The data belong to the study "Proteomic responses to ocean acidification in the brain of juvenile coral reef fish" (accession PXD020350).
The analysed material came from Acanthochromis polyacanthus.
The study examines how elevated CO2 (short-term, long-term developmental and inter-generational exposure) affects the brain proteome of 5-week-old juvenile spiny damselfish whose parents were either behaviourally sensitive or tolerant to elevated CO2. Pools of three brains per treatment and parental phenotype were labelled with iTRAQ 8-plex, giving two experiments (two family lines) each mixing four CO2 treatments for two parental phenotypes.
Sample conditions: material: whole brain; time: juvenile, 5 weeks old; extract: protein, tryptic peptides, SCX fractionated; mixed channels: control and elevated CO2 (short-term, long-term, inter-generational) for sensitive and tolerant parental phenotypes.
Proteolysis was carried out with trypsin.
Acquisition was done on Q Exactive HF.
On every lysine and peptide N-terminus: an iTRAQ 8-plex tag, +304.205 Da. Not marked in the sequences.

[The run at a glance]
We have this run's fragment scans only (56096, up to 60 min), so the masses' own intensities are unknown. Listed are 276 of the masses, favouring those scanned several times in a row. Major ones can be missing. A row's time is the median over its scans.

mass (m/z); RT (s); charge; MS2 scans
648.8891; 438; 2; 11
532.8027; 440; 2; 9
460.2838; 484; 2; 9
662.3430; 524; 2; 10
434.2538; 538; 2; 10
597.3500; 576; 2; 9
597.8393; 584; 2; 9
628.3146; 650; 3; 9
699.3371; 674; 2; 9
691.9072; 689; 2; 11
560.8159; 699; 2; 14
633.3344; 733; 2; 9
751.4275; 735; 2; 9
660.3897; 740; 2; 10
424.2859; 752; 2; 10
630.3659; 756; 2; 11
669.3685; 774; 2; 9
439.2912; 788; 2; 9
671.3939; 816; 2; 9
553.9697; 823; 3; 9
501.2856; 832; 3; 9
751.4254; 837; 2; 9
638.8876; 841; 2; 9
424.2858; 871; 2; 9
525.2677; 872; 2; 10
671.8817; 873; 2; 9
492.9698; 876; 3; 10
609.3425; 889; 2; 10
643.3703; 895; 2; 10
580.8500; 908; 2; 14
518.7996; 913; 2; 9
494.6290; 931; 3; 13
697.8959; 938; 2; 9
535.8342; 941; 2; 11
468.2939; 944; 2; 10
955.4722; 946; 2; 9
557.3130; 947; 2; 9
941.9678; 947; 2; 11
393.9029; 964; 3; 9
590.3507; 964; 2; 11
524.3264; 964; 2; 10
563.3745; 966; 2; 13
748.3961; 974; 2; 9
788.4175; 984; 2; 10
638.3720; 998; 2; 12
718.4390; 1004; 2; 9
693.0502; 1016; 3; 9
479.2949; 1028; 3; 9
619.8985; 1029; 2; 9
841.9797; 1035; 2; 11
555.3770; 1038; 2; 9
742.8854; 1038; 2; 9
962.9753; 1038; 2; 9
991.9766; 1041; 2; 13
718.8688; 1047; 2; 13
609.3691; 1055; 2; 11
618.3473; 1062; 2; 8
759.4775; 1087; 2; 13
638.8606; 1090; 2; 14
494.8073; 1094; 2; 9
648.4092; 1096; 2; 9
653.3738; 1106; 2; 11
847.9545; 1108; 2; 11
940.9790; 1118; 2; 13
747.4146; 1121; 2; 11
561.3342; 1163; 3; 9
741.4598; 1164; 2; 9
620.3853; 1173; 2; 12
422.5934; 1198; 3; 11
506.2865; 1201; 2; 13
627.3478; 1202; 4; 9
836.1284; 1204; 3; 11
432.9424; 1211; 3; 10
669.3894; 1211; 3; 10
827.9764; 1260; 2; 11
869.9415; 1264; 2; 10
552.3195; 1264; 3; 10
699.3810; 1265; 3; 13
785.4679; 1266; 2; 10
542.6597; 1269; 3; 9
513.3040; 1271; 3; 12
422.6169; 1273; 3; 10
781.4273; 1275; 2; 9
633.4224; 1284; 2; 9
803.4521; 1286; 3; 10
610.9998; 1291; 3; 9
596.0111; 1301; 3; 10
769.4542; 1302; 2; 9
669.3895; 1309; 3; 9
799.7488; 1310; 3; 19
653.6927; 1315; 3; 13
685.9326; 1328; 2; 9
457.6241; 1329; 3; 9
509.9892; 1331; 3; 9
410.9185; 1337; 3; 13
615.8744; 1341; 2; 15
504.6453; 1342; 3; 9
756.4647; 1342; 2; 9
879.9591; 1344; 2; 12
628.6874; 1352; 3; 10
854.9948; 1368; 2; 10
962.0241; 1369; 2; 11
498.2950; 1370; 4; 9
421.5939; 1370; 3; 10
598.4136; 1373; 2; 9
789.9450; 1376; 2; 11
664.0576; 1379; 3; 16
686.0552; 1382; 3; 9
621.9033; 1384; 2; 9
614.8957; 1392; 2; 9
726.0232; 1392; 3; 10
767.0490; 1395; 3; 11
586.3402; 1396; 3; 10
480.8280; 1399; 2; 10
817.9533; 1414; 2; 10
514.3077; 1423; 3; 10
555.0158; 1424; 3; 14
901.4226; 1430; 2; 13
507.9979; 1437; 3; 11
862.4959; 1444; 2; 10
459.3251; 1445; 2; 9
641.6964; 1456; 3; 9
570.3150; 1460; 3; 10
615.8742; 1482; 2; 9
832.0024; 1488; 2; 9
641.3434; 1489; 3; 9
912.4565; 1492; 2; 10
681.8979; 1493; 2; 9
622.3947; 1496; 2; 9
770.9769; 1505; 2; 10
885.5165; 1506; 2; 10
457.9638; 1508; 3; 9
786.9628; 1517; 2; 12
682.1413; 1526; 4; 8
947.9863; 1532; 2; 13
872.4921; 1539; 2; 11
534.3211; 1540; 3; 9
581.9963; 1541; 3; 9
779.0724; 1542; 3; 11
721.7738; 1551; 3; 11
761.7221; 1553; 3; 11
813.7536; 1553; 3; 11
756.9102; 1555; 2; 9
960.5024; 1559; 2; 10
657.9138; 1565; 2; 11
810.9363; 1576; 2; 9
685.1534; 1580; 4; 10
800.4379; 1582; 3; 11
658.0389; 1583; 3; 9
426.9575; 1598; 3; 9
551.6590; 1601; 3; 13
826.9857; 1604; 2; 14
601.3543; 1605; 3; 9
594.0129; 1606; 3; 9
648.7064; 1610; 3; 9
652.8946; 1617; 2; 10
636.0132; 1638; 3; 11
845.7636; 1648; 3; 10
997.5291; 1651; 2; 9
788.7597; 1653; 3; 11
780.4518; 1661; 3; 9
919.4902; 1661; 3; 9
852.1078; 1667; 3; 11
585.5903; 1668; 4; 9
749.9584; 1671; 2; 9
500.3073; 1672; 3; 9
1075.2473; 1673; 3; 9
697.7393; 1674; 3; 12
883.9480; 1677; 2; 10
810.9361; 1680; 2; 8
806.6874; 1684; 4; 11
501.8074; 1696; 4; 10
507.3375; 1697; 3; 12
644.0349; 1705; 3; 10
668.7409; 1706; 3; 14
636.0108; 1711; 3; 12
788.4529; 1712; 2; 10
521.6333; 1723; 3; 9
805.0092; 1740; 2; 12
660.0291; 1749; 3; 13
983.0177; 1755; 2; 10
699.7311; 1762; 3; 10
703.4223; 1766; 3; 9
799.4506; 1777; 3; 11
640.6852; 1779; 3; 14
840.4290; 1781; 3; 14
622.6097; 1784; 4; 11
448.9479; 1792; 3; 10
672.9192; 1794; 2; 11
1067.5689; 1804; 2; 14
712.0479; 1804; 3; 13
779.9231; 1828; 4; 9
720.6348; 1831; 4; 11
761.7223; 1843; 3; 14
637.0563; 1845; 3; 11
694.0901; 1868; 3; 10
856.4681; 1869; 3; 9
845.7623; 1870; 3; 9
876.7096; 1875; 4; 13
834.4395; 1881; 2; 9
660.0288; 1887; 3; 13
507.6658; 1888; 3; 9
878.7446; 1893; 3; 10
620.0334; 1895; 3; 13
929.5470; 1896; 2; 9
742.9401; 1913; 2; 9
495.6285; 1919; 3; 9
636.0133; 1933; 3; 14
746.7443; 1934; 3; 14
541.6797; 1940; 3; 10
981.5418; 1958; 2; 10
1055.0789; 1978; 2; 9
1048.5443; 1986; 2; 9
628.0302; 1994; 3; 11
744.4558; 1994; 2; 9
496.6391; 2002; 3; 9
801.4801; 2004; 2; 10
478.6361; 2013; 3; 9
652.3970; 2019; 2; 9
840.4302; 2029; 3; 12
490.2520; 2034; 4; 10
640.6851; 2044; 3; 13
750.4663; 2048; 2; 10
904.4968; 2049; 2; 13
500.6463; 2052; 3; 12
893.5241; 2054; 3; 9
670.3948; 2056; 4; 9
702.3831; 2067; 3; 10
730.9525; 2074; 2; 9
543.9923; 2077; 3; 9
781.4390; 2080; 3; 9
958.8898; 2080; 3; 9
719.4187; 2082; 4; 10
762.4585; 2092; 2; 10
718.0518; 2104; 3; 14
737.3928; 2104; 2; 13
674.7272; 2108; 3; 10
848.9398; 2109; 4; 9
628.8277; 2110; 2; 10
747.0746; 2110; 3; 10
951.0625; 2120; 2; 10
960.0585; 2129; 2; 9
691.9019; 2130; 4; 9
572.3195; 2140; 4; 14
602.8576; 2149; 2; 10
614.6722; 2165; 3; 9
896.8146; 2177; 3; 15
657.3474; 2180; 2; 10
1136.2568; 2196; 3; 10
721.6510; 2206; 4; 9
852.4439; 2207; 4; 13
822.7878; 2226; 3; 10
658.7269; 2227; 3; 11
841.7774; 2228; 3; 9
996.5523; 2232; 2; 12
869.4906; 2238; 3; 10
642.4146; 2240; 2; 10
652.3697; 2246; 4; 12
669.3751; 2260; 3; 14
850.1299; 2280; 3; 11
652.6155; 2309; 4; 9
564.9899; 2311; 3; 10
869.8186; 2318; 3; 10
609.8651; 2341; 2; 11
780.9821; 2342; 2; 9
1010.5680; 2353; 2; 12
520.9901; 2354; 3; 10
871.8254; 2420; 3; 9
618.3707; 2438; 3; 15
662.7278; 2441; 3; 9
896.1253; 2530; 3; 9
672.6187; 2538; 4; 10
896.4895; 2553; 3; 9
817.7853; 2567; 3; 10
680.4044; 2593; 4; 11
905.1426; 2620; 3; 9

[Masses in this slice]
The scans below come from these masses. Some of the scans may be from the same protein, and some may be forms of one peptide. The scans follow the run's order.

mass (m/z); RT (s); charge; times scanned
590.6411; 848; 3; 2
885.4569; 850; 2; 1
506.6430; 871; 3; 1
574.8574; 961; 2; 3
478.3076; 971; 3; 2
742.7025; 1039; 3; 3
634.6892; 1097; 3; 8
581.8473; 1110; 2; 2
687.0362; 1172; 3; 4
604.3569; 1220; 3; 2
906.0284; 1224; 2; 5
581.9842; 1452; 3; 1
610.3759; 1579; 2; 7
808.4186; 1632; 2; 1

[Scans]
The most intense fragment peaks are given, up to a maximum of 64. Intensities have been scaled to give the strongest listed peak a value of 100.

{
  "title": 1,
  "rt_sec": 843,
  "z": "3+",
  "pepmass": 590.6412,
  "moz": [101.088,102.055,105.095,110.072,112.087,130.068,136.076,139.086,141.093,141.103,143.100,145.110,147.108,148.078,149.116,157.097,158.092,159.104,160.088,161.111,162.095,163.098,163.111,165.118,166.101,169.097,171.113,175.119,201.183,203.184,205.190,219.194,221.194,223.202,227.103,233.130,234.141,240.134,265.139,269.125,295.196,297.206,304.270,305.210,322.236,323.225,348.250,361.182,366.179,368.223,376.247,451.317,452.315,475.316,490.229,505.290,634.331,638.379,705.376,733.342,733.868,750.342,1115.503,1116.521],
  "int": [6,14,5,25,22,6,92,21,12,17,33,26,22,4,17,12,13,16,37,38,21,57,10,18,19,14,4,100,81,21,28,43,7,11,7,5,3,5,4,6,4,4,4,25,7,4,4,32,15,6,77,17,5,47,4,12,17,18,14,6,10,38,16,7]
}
Fragment matches: 175.119 = y1, 361.182 = y3, 490.229 = y4, 750.342 = y6, 376.247 = b1, 475.316 = b2, 638.379 = b3, 705.376 = b9^2+, 158.092 = y1-NH3, 1115.503 = y9-NH3, 348.250 = a1, 102.055 = imm. E, 112.087 = imm. R-NH3, 136.076 = imm. Y, 305.210 = tag ion
ID: AVYPERPYEGER
Estimated probability: 0.99
From: RNA binding motif protein 4.3 (A0A3Q1EDI1)

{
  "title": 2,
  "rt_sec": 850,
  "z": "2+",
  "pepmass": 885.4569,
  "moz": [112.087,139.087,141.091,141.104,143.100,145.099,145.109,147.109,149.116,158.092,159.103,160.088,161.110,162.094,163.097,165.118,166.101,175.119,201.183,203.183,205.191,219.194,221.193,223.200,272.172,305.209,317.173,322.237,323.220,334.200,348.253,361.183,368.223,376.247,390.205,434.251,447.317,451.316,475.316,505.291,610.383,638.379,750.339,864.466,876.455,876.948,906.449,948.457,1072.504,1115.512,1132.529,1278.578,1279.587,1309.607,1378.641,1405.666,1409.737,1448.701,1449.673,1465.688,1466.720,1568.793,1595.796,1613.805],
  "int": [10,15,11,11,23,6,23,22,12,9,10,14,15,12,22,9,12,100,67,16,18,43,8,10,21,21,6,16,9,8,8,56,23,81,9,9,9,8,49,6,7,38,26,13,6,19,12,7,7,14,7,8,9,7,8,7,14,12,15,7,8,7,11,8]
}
The same neutral mass as scan 1, at another charge and at about the same time. The peaks in common include that scan's b1, b2, b3, y1, y3 and y6.
Fragment matches: 175.119 = y1, 361.183 = y3, 750.339 = y6, 906.449 = y7, 1132.529 = y9, 376.247 = b1, 475.316 = b2, 638.379 = b3, 864.466 = b5, 1409.737 = b9, 1595.796 = b11, 158.092 = y1-NH3, 1115.512 = y9-NH3, 1278.578 = y10-NH3, 348.253 = a1, 447.317 = a2, 610.383 = a3, 876.455 = precursor-H2O^2+, 876.948 = precursor-NH3^2+, 112.087 = imm. R-NH3, 305.209 = tag ion, 1279.587 = y10-NH3 M+1
ID: AVYPERPYEGER
Estimated probability: 0.99
From: RNA binding motif protein 4.3 (A0A3Q1EDI1)

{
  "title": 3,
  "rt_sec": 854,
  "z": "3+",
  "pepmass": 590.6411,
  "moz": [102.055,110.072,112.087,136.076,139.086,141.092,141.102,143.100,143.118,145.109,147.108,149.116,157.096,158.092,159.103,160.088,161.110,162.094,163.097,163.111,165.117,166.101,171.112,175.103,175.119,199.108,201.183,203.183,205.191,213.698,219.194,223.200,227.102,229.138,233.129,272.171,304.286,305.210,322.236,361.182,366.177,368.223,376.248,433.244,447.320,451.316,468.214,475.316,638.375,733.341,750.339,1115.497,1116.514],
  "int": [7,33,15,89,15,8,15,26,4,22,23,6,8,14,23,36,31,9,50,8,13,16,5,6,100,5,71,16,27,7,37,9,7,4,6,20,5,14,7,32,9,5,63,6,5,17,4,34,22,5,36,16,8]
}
The same precursor as scan 1 and at about the same time. Shared peaks include that scan's b1, b2, b3, y1, y3 and y6.
Fragment matches: 175.119 = y1, 361.182 = y3, 750.339 = y6, 376.248 = b1, 475.316 = b2, 638.375 = b3, 158.092 = y1-NH3, 1115.497 = y9-NH3, 447.320 = a2, 102.055 = imm. E, 112.087 = imm. R-NH3, 136.076 = imm. Y, 305.210 = tag ion
ID: AVYPERPYEGER
Estimated probability: 0.99
From: RNA binding motif protein 4.3 (A0A3Q1EDI1)

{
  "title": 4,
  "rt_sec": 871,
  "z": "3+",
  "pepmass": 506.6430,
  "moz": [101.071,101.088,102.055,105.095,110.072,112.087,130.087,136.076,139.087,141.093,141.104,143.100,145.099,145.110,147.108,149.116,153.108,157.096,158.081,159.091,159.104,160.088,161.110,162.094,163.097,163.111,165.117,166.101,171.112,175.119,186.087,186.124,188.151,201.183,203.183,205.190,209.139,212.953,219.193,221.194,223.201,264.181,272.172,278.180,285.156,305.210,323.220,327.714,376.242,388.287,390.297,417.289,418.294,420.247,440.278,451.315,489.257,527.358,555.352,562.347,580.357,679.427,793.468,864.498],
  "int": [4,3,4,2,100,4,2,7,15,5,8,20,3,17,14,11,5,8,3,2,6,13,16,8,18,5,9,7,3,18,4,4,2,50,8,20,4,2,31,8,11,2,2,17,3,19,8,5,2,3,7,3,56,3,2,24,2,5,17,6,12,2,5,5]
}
Fragment matches: 451.315 = y1, 580.357 = y2, 679.427 = y3, 793.468 = y4, 864.498 = y5, 418.294 = b1, 555.352 = b2, 278.180 = b2^2+, 327.714 = b3^2+, 562.347 = y2-H2O, 390.297 = a1, 527.358 = a2, 285.156 = internal VAN, 102.055 = imm. E, 110.072 = imm. H, 305.210 = tag ion
ID: LHVANVEK
Estimated probability: 0.90
From: RNA binding motif protein 4.3 (A0A3Q1EDI1)

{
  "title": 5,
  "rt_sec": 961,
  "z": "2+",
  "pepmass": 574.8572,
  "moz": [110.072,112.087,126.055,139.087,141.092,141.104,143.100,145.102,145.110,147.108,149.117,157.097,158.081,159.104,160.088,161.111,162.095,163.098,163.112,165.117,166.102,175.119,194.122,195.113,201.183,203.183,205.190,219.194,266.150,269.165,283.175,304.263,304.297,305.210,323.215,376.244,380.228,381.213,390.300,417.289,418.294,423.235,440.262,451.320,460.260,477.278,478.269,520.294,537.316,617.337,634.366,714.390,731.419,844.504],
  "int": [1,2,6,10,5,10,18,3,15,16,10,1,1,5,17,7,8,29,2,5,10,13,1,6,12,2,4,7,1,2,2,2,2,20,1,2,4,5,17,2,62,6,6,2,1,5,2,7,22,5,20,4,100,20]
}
Fragment matches: 175.119 = y1, 440.262 = y4, 537.316 = y5, 269.165 = y5^2+, 634.366 = y6, 731.419 = y7, 418.294 = b1, 423.235 = y4-NH3, 520.294 = y5-NH3, 617.337 = y6-NH3, 714.390 = y7-NH3, 390.300 = a1, 195.113 = internal PP, 266.150 = internal PPA, 112.087 = imm. R-NH3
ID: LPPPPPAR
Estimated probability: 0.98
From: RNA binding motif protein 4.3 (A0A3Q1EDI1)

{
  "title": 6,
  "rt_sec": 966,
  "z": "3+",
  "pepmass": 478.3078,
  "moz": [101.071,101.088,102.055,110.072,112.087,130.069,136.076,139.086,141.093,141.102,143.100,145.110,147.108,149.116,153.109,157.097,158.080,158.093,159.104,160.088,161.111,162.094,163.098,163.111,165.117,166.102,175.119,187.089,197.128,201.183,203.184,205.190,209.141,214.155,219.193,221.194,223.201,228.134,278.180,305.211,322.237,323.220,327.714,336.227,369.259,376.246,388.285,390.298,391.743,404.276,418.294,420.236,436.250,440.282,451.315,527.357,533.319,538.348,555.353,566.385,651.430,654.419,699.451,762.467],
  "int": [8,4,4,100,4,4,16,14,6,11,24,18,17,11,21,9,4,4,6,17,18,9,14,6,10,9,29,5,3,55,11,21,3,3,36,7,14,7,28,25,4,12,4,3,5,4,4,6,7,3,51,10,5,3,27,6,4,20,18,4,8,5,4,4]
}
Fragment matches: 451.315 = y1, 538.348 = y2, 651.430 = y3, 418.294 = b1, 555.353 = b2, 278.180 = b2^2+, 654.419 = b3, 327.714 = b3^2+, 391.743 = b4^2+, 762.467 = y4-NH3, 390.298 = a1, 527.357 = a2, 101.071 = imm. Q, 110.072 = imm. H, 305.211 = tag ion
ID: IHVQISK
Estimated probability: 0.99
From: RNA binding motif protein 4.3 (A0A3Q1EDI1)

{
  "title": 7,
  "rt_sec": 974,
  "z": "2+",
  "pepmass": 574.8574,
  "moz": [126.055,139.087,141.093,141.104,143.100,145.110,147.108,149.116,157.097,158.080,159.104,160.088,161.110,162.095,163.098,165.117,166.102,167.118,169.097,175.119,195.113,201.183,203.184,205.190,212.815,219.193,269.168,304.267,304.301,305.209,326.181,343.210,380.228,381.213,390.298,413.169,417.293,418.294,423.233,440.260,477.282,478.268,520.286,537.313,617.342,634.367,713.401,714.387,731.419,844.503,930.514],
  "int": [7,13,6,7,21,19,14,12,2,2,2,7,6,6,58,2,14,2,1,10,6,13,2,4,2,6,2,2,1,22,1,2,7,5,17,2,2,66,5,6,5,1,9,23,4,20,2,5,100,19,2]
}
Same precursor as scan 5 and at about the same time. The peaks in common include scan 5's b1, y1, y4, y5, y6 and y7.
Fragment matches: 175.119 = y1, 343.210 = y3, 440.260 = y4, 537.313 = y5, 634.367 = y6, 731.419 = y7, 418.294 = b1, 326.181 = y3-NH3, 423.233 = y4-NH3, 520.286 = y5-NH3, 617.342 = y6-NH3, 714.387 = y7-NH3, 390.298 = a1, 167.118 = internal PP-CO, 169.097 = internal PA, 195.113 = internal PP
ID: LPPPPPAR
Estimated probability: 0.99
From: RNA binding motif protein 4.3 (A0A3Q1EDI1)

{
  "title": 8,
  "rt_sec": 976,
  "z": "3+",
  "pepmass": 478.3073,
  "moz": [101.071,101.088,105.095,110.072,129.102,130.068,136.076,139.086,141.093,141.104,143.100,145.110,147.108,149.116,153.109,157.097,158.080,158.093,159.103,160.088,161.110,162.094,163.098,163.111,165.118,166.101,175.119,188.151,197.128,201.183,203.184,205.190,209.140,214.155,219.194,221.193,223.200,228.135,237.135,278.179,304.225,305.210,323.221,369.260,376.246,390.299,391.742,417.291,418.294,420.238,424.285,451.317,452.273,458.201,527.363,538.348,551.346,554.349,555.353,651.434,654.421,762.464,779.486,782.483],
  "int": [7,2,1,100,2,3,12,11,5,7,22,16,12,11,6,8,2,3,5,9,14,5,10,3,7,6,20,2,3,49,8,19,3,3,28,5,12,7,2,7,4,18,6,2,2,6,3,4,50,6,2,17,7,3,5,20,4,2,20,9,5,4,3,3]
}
Same precursor as scan 6 and at about the same time. The peaks in common include that scan's b1, b2, b2^2+, b3, b4^2+, y1, y2 and y3.
Fragment matches: 451.317 = y1, 538.348 = y2, 651.434 = y3, 779.486 = y4, 418.294 = b1, 555.353 = b2, 278.179 = b2^2+, 654.421 = b3, 782.483 = b4, 391.742 = b4^2+, 762.464 = y4-NH3, 390.299 = a1, 527.363 = a2, 101.071 = imm. Q, 110.072 = imm. H, 305.210 = tag ion
ID: IHVQISK
Estimated probability: 0.99
From: RNA binding motif protein 4.3 (A0A3Q1EDI1)

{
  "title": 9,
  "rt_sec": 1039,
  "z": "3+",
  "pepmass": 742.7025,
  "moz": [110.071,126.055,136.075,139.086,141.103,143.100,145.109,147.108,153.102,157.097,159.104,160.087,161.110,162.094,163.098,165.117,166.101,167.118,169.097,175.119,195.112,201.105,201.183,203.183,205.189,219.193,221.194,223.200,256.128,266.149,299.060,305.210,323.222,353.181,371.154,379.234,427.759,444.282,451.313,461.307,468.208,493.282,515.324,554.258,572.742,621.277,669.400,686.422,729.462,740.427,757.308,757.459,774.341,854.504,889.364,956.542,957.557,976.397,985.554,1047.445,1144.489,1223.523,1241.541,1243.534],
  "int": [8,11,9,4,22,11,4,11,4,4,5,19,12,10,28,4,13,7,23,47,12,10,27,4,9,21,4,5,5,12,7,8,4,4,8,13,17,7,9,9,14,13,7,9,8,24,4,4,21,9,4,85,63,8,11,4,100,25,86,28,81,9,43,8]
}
Fragment matches: 175.119 = y1, 554.258 = y4, 774.341 = y6, 889.364 = y7, 976.397 = y8, 1047.445 = y9, 1144.489 = y10, 572.742 = y10^2+, 1241.541 = y11, 621.277 = y11^2+, 461.307 = b1, 686.422 = b4, 757.459 = b5, 379.234 = b5^2+, 854.504 = b6, 427.759 = b6^2+, 985.554 = b7, 493.282 = b7^2+, 757.308 = y6-NH3, 1223.523 = y11-H2O, 515.324 = b2-NH3, 669.400 = b4-NH3, 740.427 = b5-NH3, 729.462 = a5, 957.557 = a7, 141.103 = internal AP-CO, 167.118 = internal PP-CO, 169.097 = internal AP, 195.112 = internal PP, 256.128 = internal PAS, 266.149 = internal PPA, 353.181 = internal PPAS, 371.154 = internal PASN[Deamidated], 468.208 = internal PPASN[Deamidated], 136.075 = imm. Y, 305.210 = tag ion
ID: RAPGAPMPPASN[Deamidated]GYSYER
Estimated probability: 0.99
From: RNA binding motif protein 4.3 (A0A3Q1EDI1)

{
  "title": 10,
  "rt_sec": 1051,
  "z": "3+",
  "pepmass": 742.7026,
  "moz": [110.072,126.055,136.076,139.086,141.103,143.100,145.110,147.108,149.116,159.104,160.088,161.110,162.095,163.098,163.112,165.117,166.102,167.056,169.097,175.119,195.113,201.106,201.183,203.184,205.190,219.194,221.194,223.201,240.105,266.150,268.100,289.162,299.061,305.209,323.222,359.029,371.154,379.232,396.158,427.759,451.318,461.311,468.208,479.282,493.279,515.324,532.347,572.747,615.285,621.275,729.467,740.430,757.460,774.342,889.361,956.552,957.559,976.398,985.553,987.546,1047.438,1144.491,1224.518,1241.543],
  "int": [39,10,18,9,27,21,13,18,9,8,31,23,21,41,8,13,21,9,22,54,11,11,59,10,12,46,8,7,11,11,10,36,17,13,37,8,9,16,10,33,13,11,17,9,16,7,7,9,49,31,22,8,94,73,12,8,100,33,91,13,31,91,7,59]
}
Same precursor as scan 9 and at about the same time. The peaks in common include that scan's y6, y7, y8, y9, y10, y10^2+, y11 and y11^2+.
Fragment matches: 175.119 = y1, 774.342 = y6, 889.361 = y7, 976.398 = y8, 1047.438 = y9, 1144.491 = y10, 572.747 = y10^2+, 1241.543 = y11, 621.275 = y11^2+, 461.311 = b1, 532.347 = b2, 757.460 = b5, 379.232 = b5^2+, 427.759 = b6^2+, 985.553 = b7, 493.279 = b7^2+, 1224.518 = y11-NH3, 515.324 = b2-NH3, 740.430 = b5-NH3, 729.467 = a5, 957.559 = a7, 141.103 = internal AP-CO, 169.097 = internal AP, 195.113 = internal PP, 266.150 = internal PPA, 371.154 = internal PASN[Deamidated], 468.208 = internal PPASN[Deamidated], 136.076 = imm. Y, 305.209 = tag ion
ID: RAPGAPMPPASN[Deamidated]GYSYER
Estimated probability: 0.98
From: RNA binding motif protein 4.3 (A0A3Q1EDI1)

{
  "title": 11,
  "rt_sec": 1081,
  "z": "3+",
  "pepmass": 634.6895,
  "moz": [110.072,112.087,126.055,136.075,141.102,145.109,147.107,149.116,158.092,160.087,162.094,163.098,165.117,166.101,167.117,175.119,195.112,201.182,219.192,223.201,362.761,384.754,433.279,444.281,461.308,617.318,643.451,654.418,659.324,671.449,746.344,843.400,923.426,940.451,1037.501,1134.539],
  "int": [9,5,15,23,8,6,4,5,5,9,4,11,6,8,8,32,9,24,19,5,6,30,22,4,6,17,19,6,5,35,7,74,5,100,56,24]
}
Fragment matches: 175.119 = y1, 746.344 = y6, 843.400 = y7, 940.451 = y8, 1037.501 = y9, 461.308 = b1, 671.449 = b3, 384.754 = b4^2+, 433.279 = b5^2+, 158.092 = y1-NH3, 923.426 = y8-NH3, 654.418 = b3-NH3, 643.451 = a3, 167.117 = internal PP-CO, 195.112 = internal PP, 112.087 = imm. R-NH3, 136.075 = imm. Y
ID: RPLPPPPPSSYYAR
Estimated probability: 0.99
From: RNA binding motif protein 4.3 (A0A3Q1EDI1)

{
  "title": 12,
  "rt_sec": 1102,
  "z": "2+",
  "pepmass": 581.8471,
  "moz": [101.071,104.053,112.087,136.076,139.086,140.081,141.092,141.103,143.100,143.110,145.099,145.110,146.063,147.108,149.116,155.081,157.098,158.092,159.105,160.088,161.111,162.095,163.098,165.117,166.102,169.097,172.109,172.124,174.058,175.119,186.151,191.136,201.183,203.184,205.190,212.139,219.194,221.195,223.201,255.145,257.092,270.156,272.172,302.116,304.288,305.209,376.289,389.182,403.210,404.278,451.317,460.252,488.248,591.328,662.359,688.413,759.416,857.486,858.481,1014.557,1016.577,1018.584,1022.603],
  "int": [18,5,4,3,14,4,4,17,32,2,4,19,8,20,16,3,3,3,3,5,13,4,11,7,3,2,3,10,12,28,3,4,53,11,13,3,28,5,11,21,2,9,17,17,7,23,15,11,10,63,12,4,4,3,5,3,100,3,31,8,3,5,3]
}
Fragment matches: 175.119 = y1, 272.172 = y2, 591.328 = y5, 662.359 = y6, 759.416 = y7, 404.278 = b1, 158.092 = y1-NH3, 255.145 = y2-NH3, 376.289 = a1, 389.182 = internal PAYG, 488.248 = internal PAYGV, 112.087 = imm. R-NH3, 136.076 = imm. Y
ID: VPAYGVPR
Estimated probability: 0.75
From: RNA binding motif protein 4.3 (A0A3Q1EDI1), if the peptide is right

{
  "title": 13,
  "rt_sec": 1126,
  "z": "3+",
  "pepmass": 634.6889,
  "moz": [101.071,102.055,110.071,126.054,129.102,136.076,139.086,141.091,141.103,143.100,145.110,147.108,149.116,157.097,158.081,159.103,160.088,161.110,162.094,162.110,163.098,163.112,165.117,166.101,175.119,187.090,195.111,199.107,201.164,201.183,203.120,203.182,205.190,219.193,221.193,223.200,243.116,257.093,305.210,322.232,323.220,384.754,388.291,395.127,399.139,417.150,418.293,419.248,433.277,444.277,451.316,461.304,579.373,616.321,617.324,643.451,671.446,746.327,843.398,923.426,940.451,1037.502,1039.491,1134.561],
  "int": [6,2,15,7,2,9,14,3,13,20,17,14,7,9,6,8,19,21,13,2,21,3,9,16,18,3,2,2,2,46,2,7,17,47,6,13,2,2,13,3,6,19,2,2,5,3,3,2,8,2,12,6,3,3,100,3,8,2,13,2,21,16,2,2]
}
Same precursor as scan 11. Recurring here: that scan's b3, b4^2+, b5^2+, y1, y7, y8 and y9.
Fragment matches: 175.119 = y1, 843.398 = y7, 940.451 = y8, 1037.502 = y9, 1134.561 = y10, 671.446 = b3, 384.754 = b4^2+, 433.277 = b5^2+, 923.426 = y8-NH3, 643.451 = a3, 136.076 = imm. Y, 305.210 = tag ion
ID: RPLPPPPPSSYYAR
Estimated probability: 0.90
From: RNA binding motif protein 4.3 (A0A3Q1EDI1)

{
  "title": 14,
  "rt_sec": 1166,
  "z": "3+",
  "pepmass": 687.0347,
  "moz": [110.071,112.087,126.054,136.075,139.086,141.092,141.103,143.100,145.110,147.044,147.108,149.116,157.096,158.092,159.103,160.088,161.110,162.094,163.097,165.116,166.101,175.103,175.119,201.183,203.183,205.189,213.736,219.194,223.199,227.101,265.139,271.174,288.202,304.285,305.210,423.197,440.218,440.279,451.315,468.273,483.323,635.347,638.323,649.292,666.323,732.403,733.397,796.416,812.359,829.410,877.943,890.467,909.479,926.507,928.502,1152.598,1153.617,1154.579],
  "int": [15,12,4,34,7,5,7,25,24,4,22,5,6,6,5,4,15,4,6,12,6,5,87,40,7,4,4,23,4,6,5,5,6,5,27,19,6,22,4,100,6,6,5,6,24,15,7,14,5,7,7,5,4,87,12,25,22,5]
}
Fragment matches: 175.119 = y1, 288.202 = y2, 635.347 = y5, 732.403 = y6, 926.507 = y8, 1152.598 = y10, 796.416 = y14^2+, 468.273 = b1, 158.092 = y1-NH3, 271.174 = y2-NH3, 909.479 = y8-NH3, 890.467 = b5-NH3, 877.943 = b13-NH3^2+, 440.279 = a1, 227.101 = internal PE, 666.323 = internal PGERPE, 112.087 = imm. R-NH3, 136.075 = imm. Y, 305.210 = tag ion
ID: YPGERPEPPPPSYLR
Estimated probability: 0.99
From: RNA binding motif protein 4.3 (A0A3Q1EDI1)

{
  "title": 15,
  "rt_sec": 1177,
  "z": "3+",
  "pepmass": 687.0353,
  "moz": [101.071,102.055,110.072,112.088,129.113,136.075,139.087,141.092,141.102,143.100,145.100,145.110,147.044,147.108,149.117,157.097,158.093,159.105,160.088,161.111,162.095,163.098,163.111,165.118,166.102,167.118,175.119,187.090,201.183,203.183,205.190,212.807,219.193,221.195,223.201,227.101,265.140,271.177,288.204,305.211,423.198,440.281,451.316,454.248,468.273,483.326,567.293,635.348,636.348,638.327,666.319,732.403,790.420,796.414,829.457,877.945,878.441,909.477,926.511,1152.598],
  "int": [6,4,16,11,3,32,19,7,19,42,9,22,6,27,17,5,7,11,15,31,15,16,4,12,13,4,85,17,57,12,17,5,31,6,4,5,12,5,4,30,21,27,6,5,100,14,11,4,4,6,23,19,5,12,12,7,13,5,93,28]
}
Same precursor as scan 14 and at about the same time. Recurring here: that scan's b1, y1, y2, y5, y6, y8, y10 and y14^2+.
Fragment matches: 175.119 = y1, 288.204 = y2, 635.348 = y5, 732.403 = y6, 829.457 = y7, 926.511 = y8, 1152.598 = y10, 796.414 = y14^2+, 468.273 = b1, 454.248 = b5^2+, 567.293 = b7^2+, 158.093 = y1-NH3, 271.177 = y2-NH3, 909.477 = y8-NH3, 877.945 = b13-NH3^2+, 440.281 = a1, 227.101 = internal PE, 666.319 = internal PGERPE, 102.055 = imm. E, 112.088 = imm. R-NH3, 129.113 = imm. R, 136.075 = imm. Y, 305.211 = tag ion, 878.441 = b13-NH3^2+ M+1
ID: YPGERPEPPPPSYLR
Estimated probability: 0.99
From: RNA binding motif protein 4.3 (A0A3Q1EDI1)

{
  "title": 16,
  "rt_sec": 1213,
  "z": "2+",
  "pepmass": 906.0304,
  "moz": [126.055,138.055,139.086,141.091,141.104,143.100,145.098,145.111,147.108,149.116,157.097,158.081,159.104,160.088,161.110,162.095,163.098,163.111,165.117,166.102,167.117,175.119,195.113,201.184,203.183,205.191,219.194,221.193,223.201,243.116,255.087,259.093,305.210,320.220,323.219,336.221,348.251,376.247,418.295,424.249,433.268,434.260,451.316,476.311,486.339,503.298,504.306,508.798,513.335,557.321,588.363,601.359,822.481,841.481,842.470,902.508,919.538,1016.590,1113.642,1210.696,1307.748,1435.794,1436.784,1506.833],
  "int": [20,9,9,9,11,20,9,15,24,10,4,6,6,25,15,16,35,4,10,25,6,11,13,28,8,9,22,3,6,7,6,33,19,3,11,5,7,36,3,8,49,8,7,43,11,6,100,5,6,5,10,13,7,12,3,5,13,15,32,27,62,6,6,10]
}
Fragment matches: 175.119 = y1, 822.481 = y8, 919.538 = y9, 1016.590 = y10, 508.798 = y10^2+, 1113.642 = y11, 557.321 = y11^2+, 1210.696 = y12, 1307.748 = y13, 1435.794 = y15, 376.247 = b1, 433.268 = b2, 504.306 = b3, 601.359 = b4, 902.508 = y9-NH3, 348.251 = a1, 476.311 = a3, 167.117 = internal PP-CO, 195.113 = internal PP, 305.210 = tag ion
ID: AGAPPPPPPPPSAVVR
Estimated probability: 0.99
From: RNA binding motif protein 4.3 (A0A3Q1EDI1)

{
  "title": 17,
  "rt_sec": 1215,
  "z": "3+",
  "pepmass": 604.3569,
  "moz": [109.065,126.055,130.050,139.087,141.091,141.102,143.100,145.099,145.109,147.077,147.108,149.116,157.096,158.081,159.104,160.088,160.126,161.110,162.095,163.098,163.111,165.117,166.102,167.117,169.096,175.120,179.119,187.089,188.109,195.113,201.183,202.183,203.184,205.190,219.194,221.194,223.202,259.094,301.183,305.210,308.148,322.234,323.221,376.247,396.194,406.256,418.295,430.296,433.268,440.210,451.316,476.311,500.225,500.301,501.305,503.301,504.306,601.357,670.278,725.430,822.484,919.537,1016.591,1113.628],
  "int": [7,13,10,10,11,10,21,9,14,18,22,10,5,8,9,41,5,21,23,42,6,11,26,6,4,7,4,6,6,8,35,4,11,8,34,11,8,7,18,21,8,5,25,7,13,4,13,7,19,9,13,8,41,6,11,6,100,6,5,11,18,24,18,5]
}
The same neutral mass as scan 16, at another charge and at about the same time. The peaks in common include that scan's b2, b3, b4, y1, y8, y9, y10 and y11.
Fragment matches: 175.120 = y1, 725.430 = y7, 822.484 = y8, 919.537 = y9, 1016.591 = y10, 1113.628 = y11, 376.247 = b1, 433.268 = b2, 504.306 = b3, 601.357 = b4, 476.311 = a3, 305.210 = tag ion
ID: AGAPPPPPPPPSAVVR
Estimated probability: 0.90
From: RNA binding motif protein 4.3 (A0A3Q1EDI1)

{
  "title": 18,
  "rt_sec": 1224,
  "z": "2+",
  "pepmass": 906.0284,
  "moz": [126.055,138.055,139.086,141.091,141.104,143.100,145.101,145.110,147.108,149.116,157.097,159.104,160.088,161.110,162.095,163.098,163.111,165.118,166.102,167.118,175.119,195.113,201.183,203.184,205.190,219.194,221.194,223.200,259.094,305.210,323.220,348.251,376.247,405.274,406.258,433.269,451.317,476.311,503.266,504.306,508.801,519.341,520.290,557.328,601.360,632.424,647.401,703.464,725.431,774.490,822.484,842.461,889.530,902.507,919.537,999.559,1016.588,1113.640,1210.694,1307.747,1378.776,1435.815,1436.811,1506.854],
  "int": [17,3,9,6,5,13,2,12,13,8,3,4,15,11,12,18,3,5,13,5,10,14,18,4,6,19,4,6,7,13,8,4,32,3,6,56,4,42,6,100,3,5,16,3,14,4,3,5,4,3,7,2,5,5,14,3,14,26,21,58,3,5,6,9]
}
The same precursor as scan 16 and at about the same time. The peaks in common include that scan's y9, y10, y10^2+, y11, y11^2+, y12, y13 and y15.
Fragment matches: 175.119 = y1, 725.431 = y7, 822.484 = y8, 919.537 = y9, 1016.588 = y10, 508.801 = y10^2+, 1113.640 = y11, 557.328 = y11^2+, 1210.694 = y12, 1307.747 = y13, 1378.776 = y14, 1435.815 = y15, 376.247 = b1, 433.269 = b2, 504.306 = b3, 601.360 = b4, 902.507 = y9-NH3, 999.559 = y10-NH3, 348.251 = a1, 405.274 = a2, 476.311 = a3, 167.118 = internal PP-CO, 195.113 = internal PP, 305.210 = tag ion, 1436.811 = y15 M+1
ID: AGAPPPPPPPPSAVVR
Estimated probability: 0.99
From: RNA binding motif protein 4.3 (A0A3Q1EDI1)

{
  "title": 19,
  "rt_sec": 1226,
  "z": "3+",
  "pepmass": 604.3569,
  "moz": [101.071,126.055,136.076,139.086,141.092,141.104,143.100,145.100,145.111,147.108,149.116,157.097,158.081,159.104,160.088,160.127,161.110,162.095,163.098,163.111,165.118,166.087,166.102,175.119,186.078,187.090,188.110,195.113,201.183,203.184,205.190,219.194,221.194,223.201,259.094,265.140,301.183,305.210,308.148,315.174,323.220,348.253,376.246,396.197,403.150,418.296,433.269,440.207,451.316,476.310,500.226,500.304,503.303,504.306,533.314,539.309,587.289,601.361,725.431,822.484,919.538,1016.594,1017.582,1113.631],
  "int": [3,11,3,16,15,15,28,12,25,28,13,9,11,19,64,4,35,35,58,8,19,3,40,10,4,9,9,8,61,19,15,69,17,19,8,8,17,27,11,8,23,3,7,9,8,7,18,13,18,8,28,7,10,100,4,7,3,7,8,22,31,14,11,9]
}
Same precursor as scan 17 and at about the same time. Shared peaks include scan 17's b3, b4, y1, y7, y8, y9, y10 and y11.
Fragment matches: 175.119 = y1, 725.431 = y7, 822.484 = y8, 919.538 = y9, 1016.594 = y10, 1113.631 = y11, 376.246 = b1, 433.269 = b2, 504.306 = b3, 601.361 = b4, 348.253 = a1, 476.310 = a3, 305.210 = tag ion
ID: AGAPPPPPPPPSAVVR
Estimated probability: 0.90
From: RNA binding motif protein 4.3 (A0A3Q1EDI1)

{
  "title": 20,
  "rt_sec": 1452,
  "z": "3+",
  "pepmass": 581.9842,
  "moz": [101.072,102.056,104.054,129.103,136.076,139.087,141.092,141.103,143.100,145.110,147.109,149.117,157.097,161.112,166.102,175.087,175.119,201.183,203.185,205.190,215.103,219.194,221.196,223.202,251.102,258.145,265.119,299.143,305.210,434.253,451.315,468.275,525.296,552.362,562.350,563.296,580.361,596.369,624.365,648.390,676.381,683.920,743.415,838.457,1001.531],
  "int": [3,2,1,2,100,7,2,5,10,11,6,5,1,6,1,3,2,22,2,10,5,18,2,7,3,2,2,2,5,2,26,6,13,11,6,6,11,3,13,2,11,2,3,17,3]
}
Fragment matches: 451.315 = y1, 580.361 = y2, 743.415 = y3, 468.275 = b1, 525.296 = b2, 624.365 = b3, 838.457 = b5, 1001.531 = b6, 562.350 = y2-H2O, 596.369 = a3, 129.103 = internal GV-CO, 157.097 = internal GV, 215.103 = internal VD, 102.056 = imm. E, 136.076 = imm. Y, 305.210 = tag ion
ID: YGVVDYYEK
Estimated probability: 0.99
From: RNA binding motif protein 4.3 (A0A3Q1EDI1)

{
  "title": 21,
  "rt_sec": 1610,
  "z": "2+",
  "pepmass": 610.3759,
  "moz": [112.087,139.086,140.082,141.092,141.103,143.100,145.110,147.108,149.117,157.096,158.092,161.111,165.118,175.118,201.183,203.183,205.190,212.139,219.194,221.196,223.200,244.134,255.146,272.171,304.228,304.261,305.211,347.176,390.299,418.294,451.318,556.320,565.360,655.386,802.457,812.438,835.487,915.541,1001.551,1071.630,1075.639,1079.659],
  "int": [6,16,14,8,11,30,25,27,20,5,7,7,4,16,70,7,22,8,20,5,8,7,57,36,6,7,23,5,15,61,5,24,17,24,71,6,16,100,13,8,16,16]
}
Fragment matches: 175.118 = y1, 272.171 = y2, 556.320 = y5, 655.386 = y6, 802.457 = y7, 418.294 = b1, 565.360 = b2, 835.487 = b5, 158.092 = y1-NH3, 255.146 = y2-NH3, 390.299 = a1, 112.087 = imm. R-NH3, 305.211 = tag ion
ID: IFVGNLPR
Estimated probability: 0.99
From: RNA binding motif protein 4.3 (A0A3Q1EDI1)

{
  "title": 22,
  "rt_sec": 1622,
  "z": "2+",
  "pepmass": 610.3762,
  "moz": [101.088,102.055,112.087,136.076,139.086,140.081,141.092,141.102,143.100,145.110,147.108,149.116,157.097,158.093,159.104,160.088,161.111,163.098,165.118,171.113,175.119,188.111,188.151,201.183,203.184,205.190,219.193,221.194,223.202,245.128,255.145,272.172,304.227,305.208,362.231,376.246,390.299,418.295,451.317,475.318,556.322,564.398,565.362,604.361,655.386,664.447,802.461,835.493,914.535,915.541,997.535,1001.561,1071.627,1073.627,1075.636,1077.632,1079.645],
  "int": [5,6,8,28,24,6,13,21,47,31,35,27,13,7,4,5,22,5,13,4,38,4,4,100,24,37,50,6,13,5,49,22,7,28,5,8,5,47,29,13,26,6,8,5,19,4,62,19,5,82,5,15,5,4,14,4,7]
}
Same precursor as scan 21 and at about the same time. The peaks in common include scan 21's b1, b2, b5, y1, y2, y5, y6 and y7.
Fragment matches: 175.119 = y1, 272.172 = y2, 556.322 = y5, 655.386 = y6, 802.461 = y7, 418.295 = b1, 565.362 = b2, 664.447 = b3, 835.493 = b5, 158.093 = y1-NH3, 255.145 = y2-NH3, 390.299 = a1, 112.087 = imm. R-NH3
ID: IFVGNLPR
Estimated probability: 0.99
From: RNA binding motif protein 4.3 (A0A3Q1EDI1)

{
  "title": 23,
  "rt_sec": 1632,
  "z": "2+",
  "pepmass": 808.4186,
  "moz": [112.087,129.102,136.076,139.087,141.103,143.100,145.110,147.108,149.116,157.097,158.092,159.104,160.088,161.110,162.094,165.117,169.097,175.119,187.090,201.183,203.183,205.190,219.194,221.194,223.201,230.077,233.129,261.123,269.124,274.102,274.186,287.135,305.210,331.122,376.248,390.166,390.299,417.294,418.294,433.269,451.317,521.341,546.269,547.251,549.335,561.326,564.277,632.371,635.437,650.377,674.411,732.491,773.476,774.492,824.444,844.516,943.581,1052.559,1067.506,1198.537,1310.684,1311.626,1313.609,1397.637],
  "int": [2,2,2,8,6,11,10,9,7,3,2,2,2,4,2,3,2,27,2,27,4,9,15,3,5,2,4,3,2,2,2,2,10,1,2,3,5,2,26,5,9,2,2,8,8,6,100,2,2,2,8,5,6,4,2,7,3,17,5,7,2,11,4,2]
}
Fragment matches: 175.119 = y1, 564.277 = y4, 1067.506 = y9, 1198.537 = y10, 418.294 = b1, 549.335 = b2, 650.377 = b3, 824.444 = b5, 1052.559 = b7, 158.092 = y1-NH3, 287.135 = y2-NH3, 546.269 = y4-H2O, 547.251 = y4-NH3, 632.371 = b3-H2O, 390.299 = a1, 521.341 = a2, 233.129 = internal PY-CO, 261.123 = internal PY, 390.166 = internal PYE, 112.087 = imm. R-NH3, 136.076 = imm. Y, 305.210 = tag ion
ID: LMTSSLDPYER
Estimated probability: 0.99
From: RNA binding motif protein 4.3 (A0A3Q1EDI1)

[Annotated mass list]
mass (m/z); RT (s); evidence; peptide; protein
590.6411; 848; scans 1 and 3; AVYPERPYEGER; RNA binding motif protein 4.3 (A0A3Q1EDI1)
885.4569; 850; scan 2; AVYPERPYEGER; RNA binding motif protein 4.3 (A0A3Q1EDI1)
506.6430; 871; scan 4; LHVANVEK; RNA binding motif protein 4.3 (A0A3Q1EDI1)
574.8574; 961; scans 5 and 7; LPPPPPAR; RNA binding motif protein 4.3 (A0A3Q1EDI1)
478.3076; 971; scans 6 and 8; IHVQISK; RNA binding motif protein 4.3 (A0A3Q1EDI1)
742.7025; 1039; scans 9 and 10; RAPGAPMPPASN[Deamidated]GYSYER; RNA binding motif protein 4.3 (A0A3Q1EDI1)
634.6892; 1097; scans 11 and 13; RPLPPPPPSSYYAR; RNA binding motif protein 4.3 (A0A3Q1EDI1)
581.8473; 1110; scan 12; VPAYGVPR (uncertain); RNA binding motif protein 4.3 (A0A3Q1EDI1), if the peptide is right
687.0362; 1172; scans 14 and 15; YPGERPEPPPPSYLR; RNA binding motif protein 4.3 (A0A3Q1EDI1)
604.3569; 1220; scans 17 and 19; AGAPPPPPPPPSAVVR; RNA binding motif protein 4.3 (A0A3Q1EDI1)
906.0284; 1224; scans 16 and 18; AGAPPPPPPPPSAVVR; RNA binding motif protein 4.3 (A0A3Q1EDI1)
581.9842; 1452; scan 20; YGVVDYYEK; RNA binding motif protein 4.3 (A0A3Q1EDI1)
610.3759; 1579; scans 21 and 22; IFVGNLPR; RNA binding motif protein 4.3 (A0A3Q1EDI1)
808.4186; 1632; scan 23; LMTSSLDPYER; RNA binding motif protein 4.3 (A0A3Q1EDI1)

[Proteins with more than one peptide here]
- Scans 1, 2, 3, 4, 5, 6, 7, 8, 9, 10, 11, 13, 14, 15, 16, 17, 18, 19, 20, 21, 22 and 23: 11 peptides of RNA binding motif protein 4.3 (A0A3Q1EDI1). These scans cover residues 4-11, 80-87, 140-146, 172-186, 209-220, 223-231, 247-262, 265-289, 296-313 and 338-345 of its 348 residues. Scan 12 may belong here too.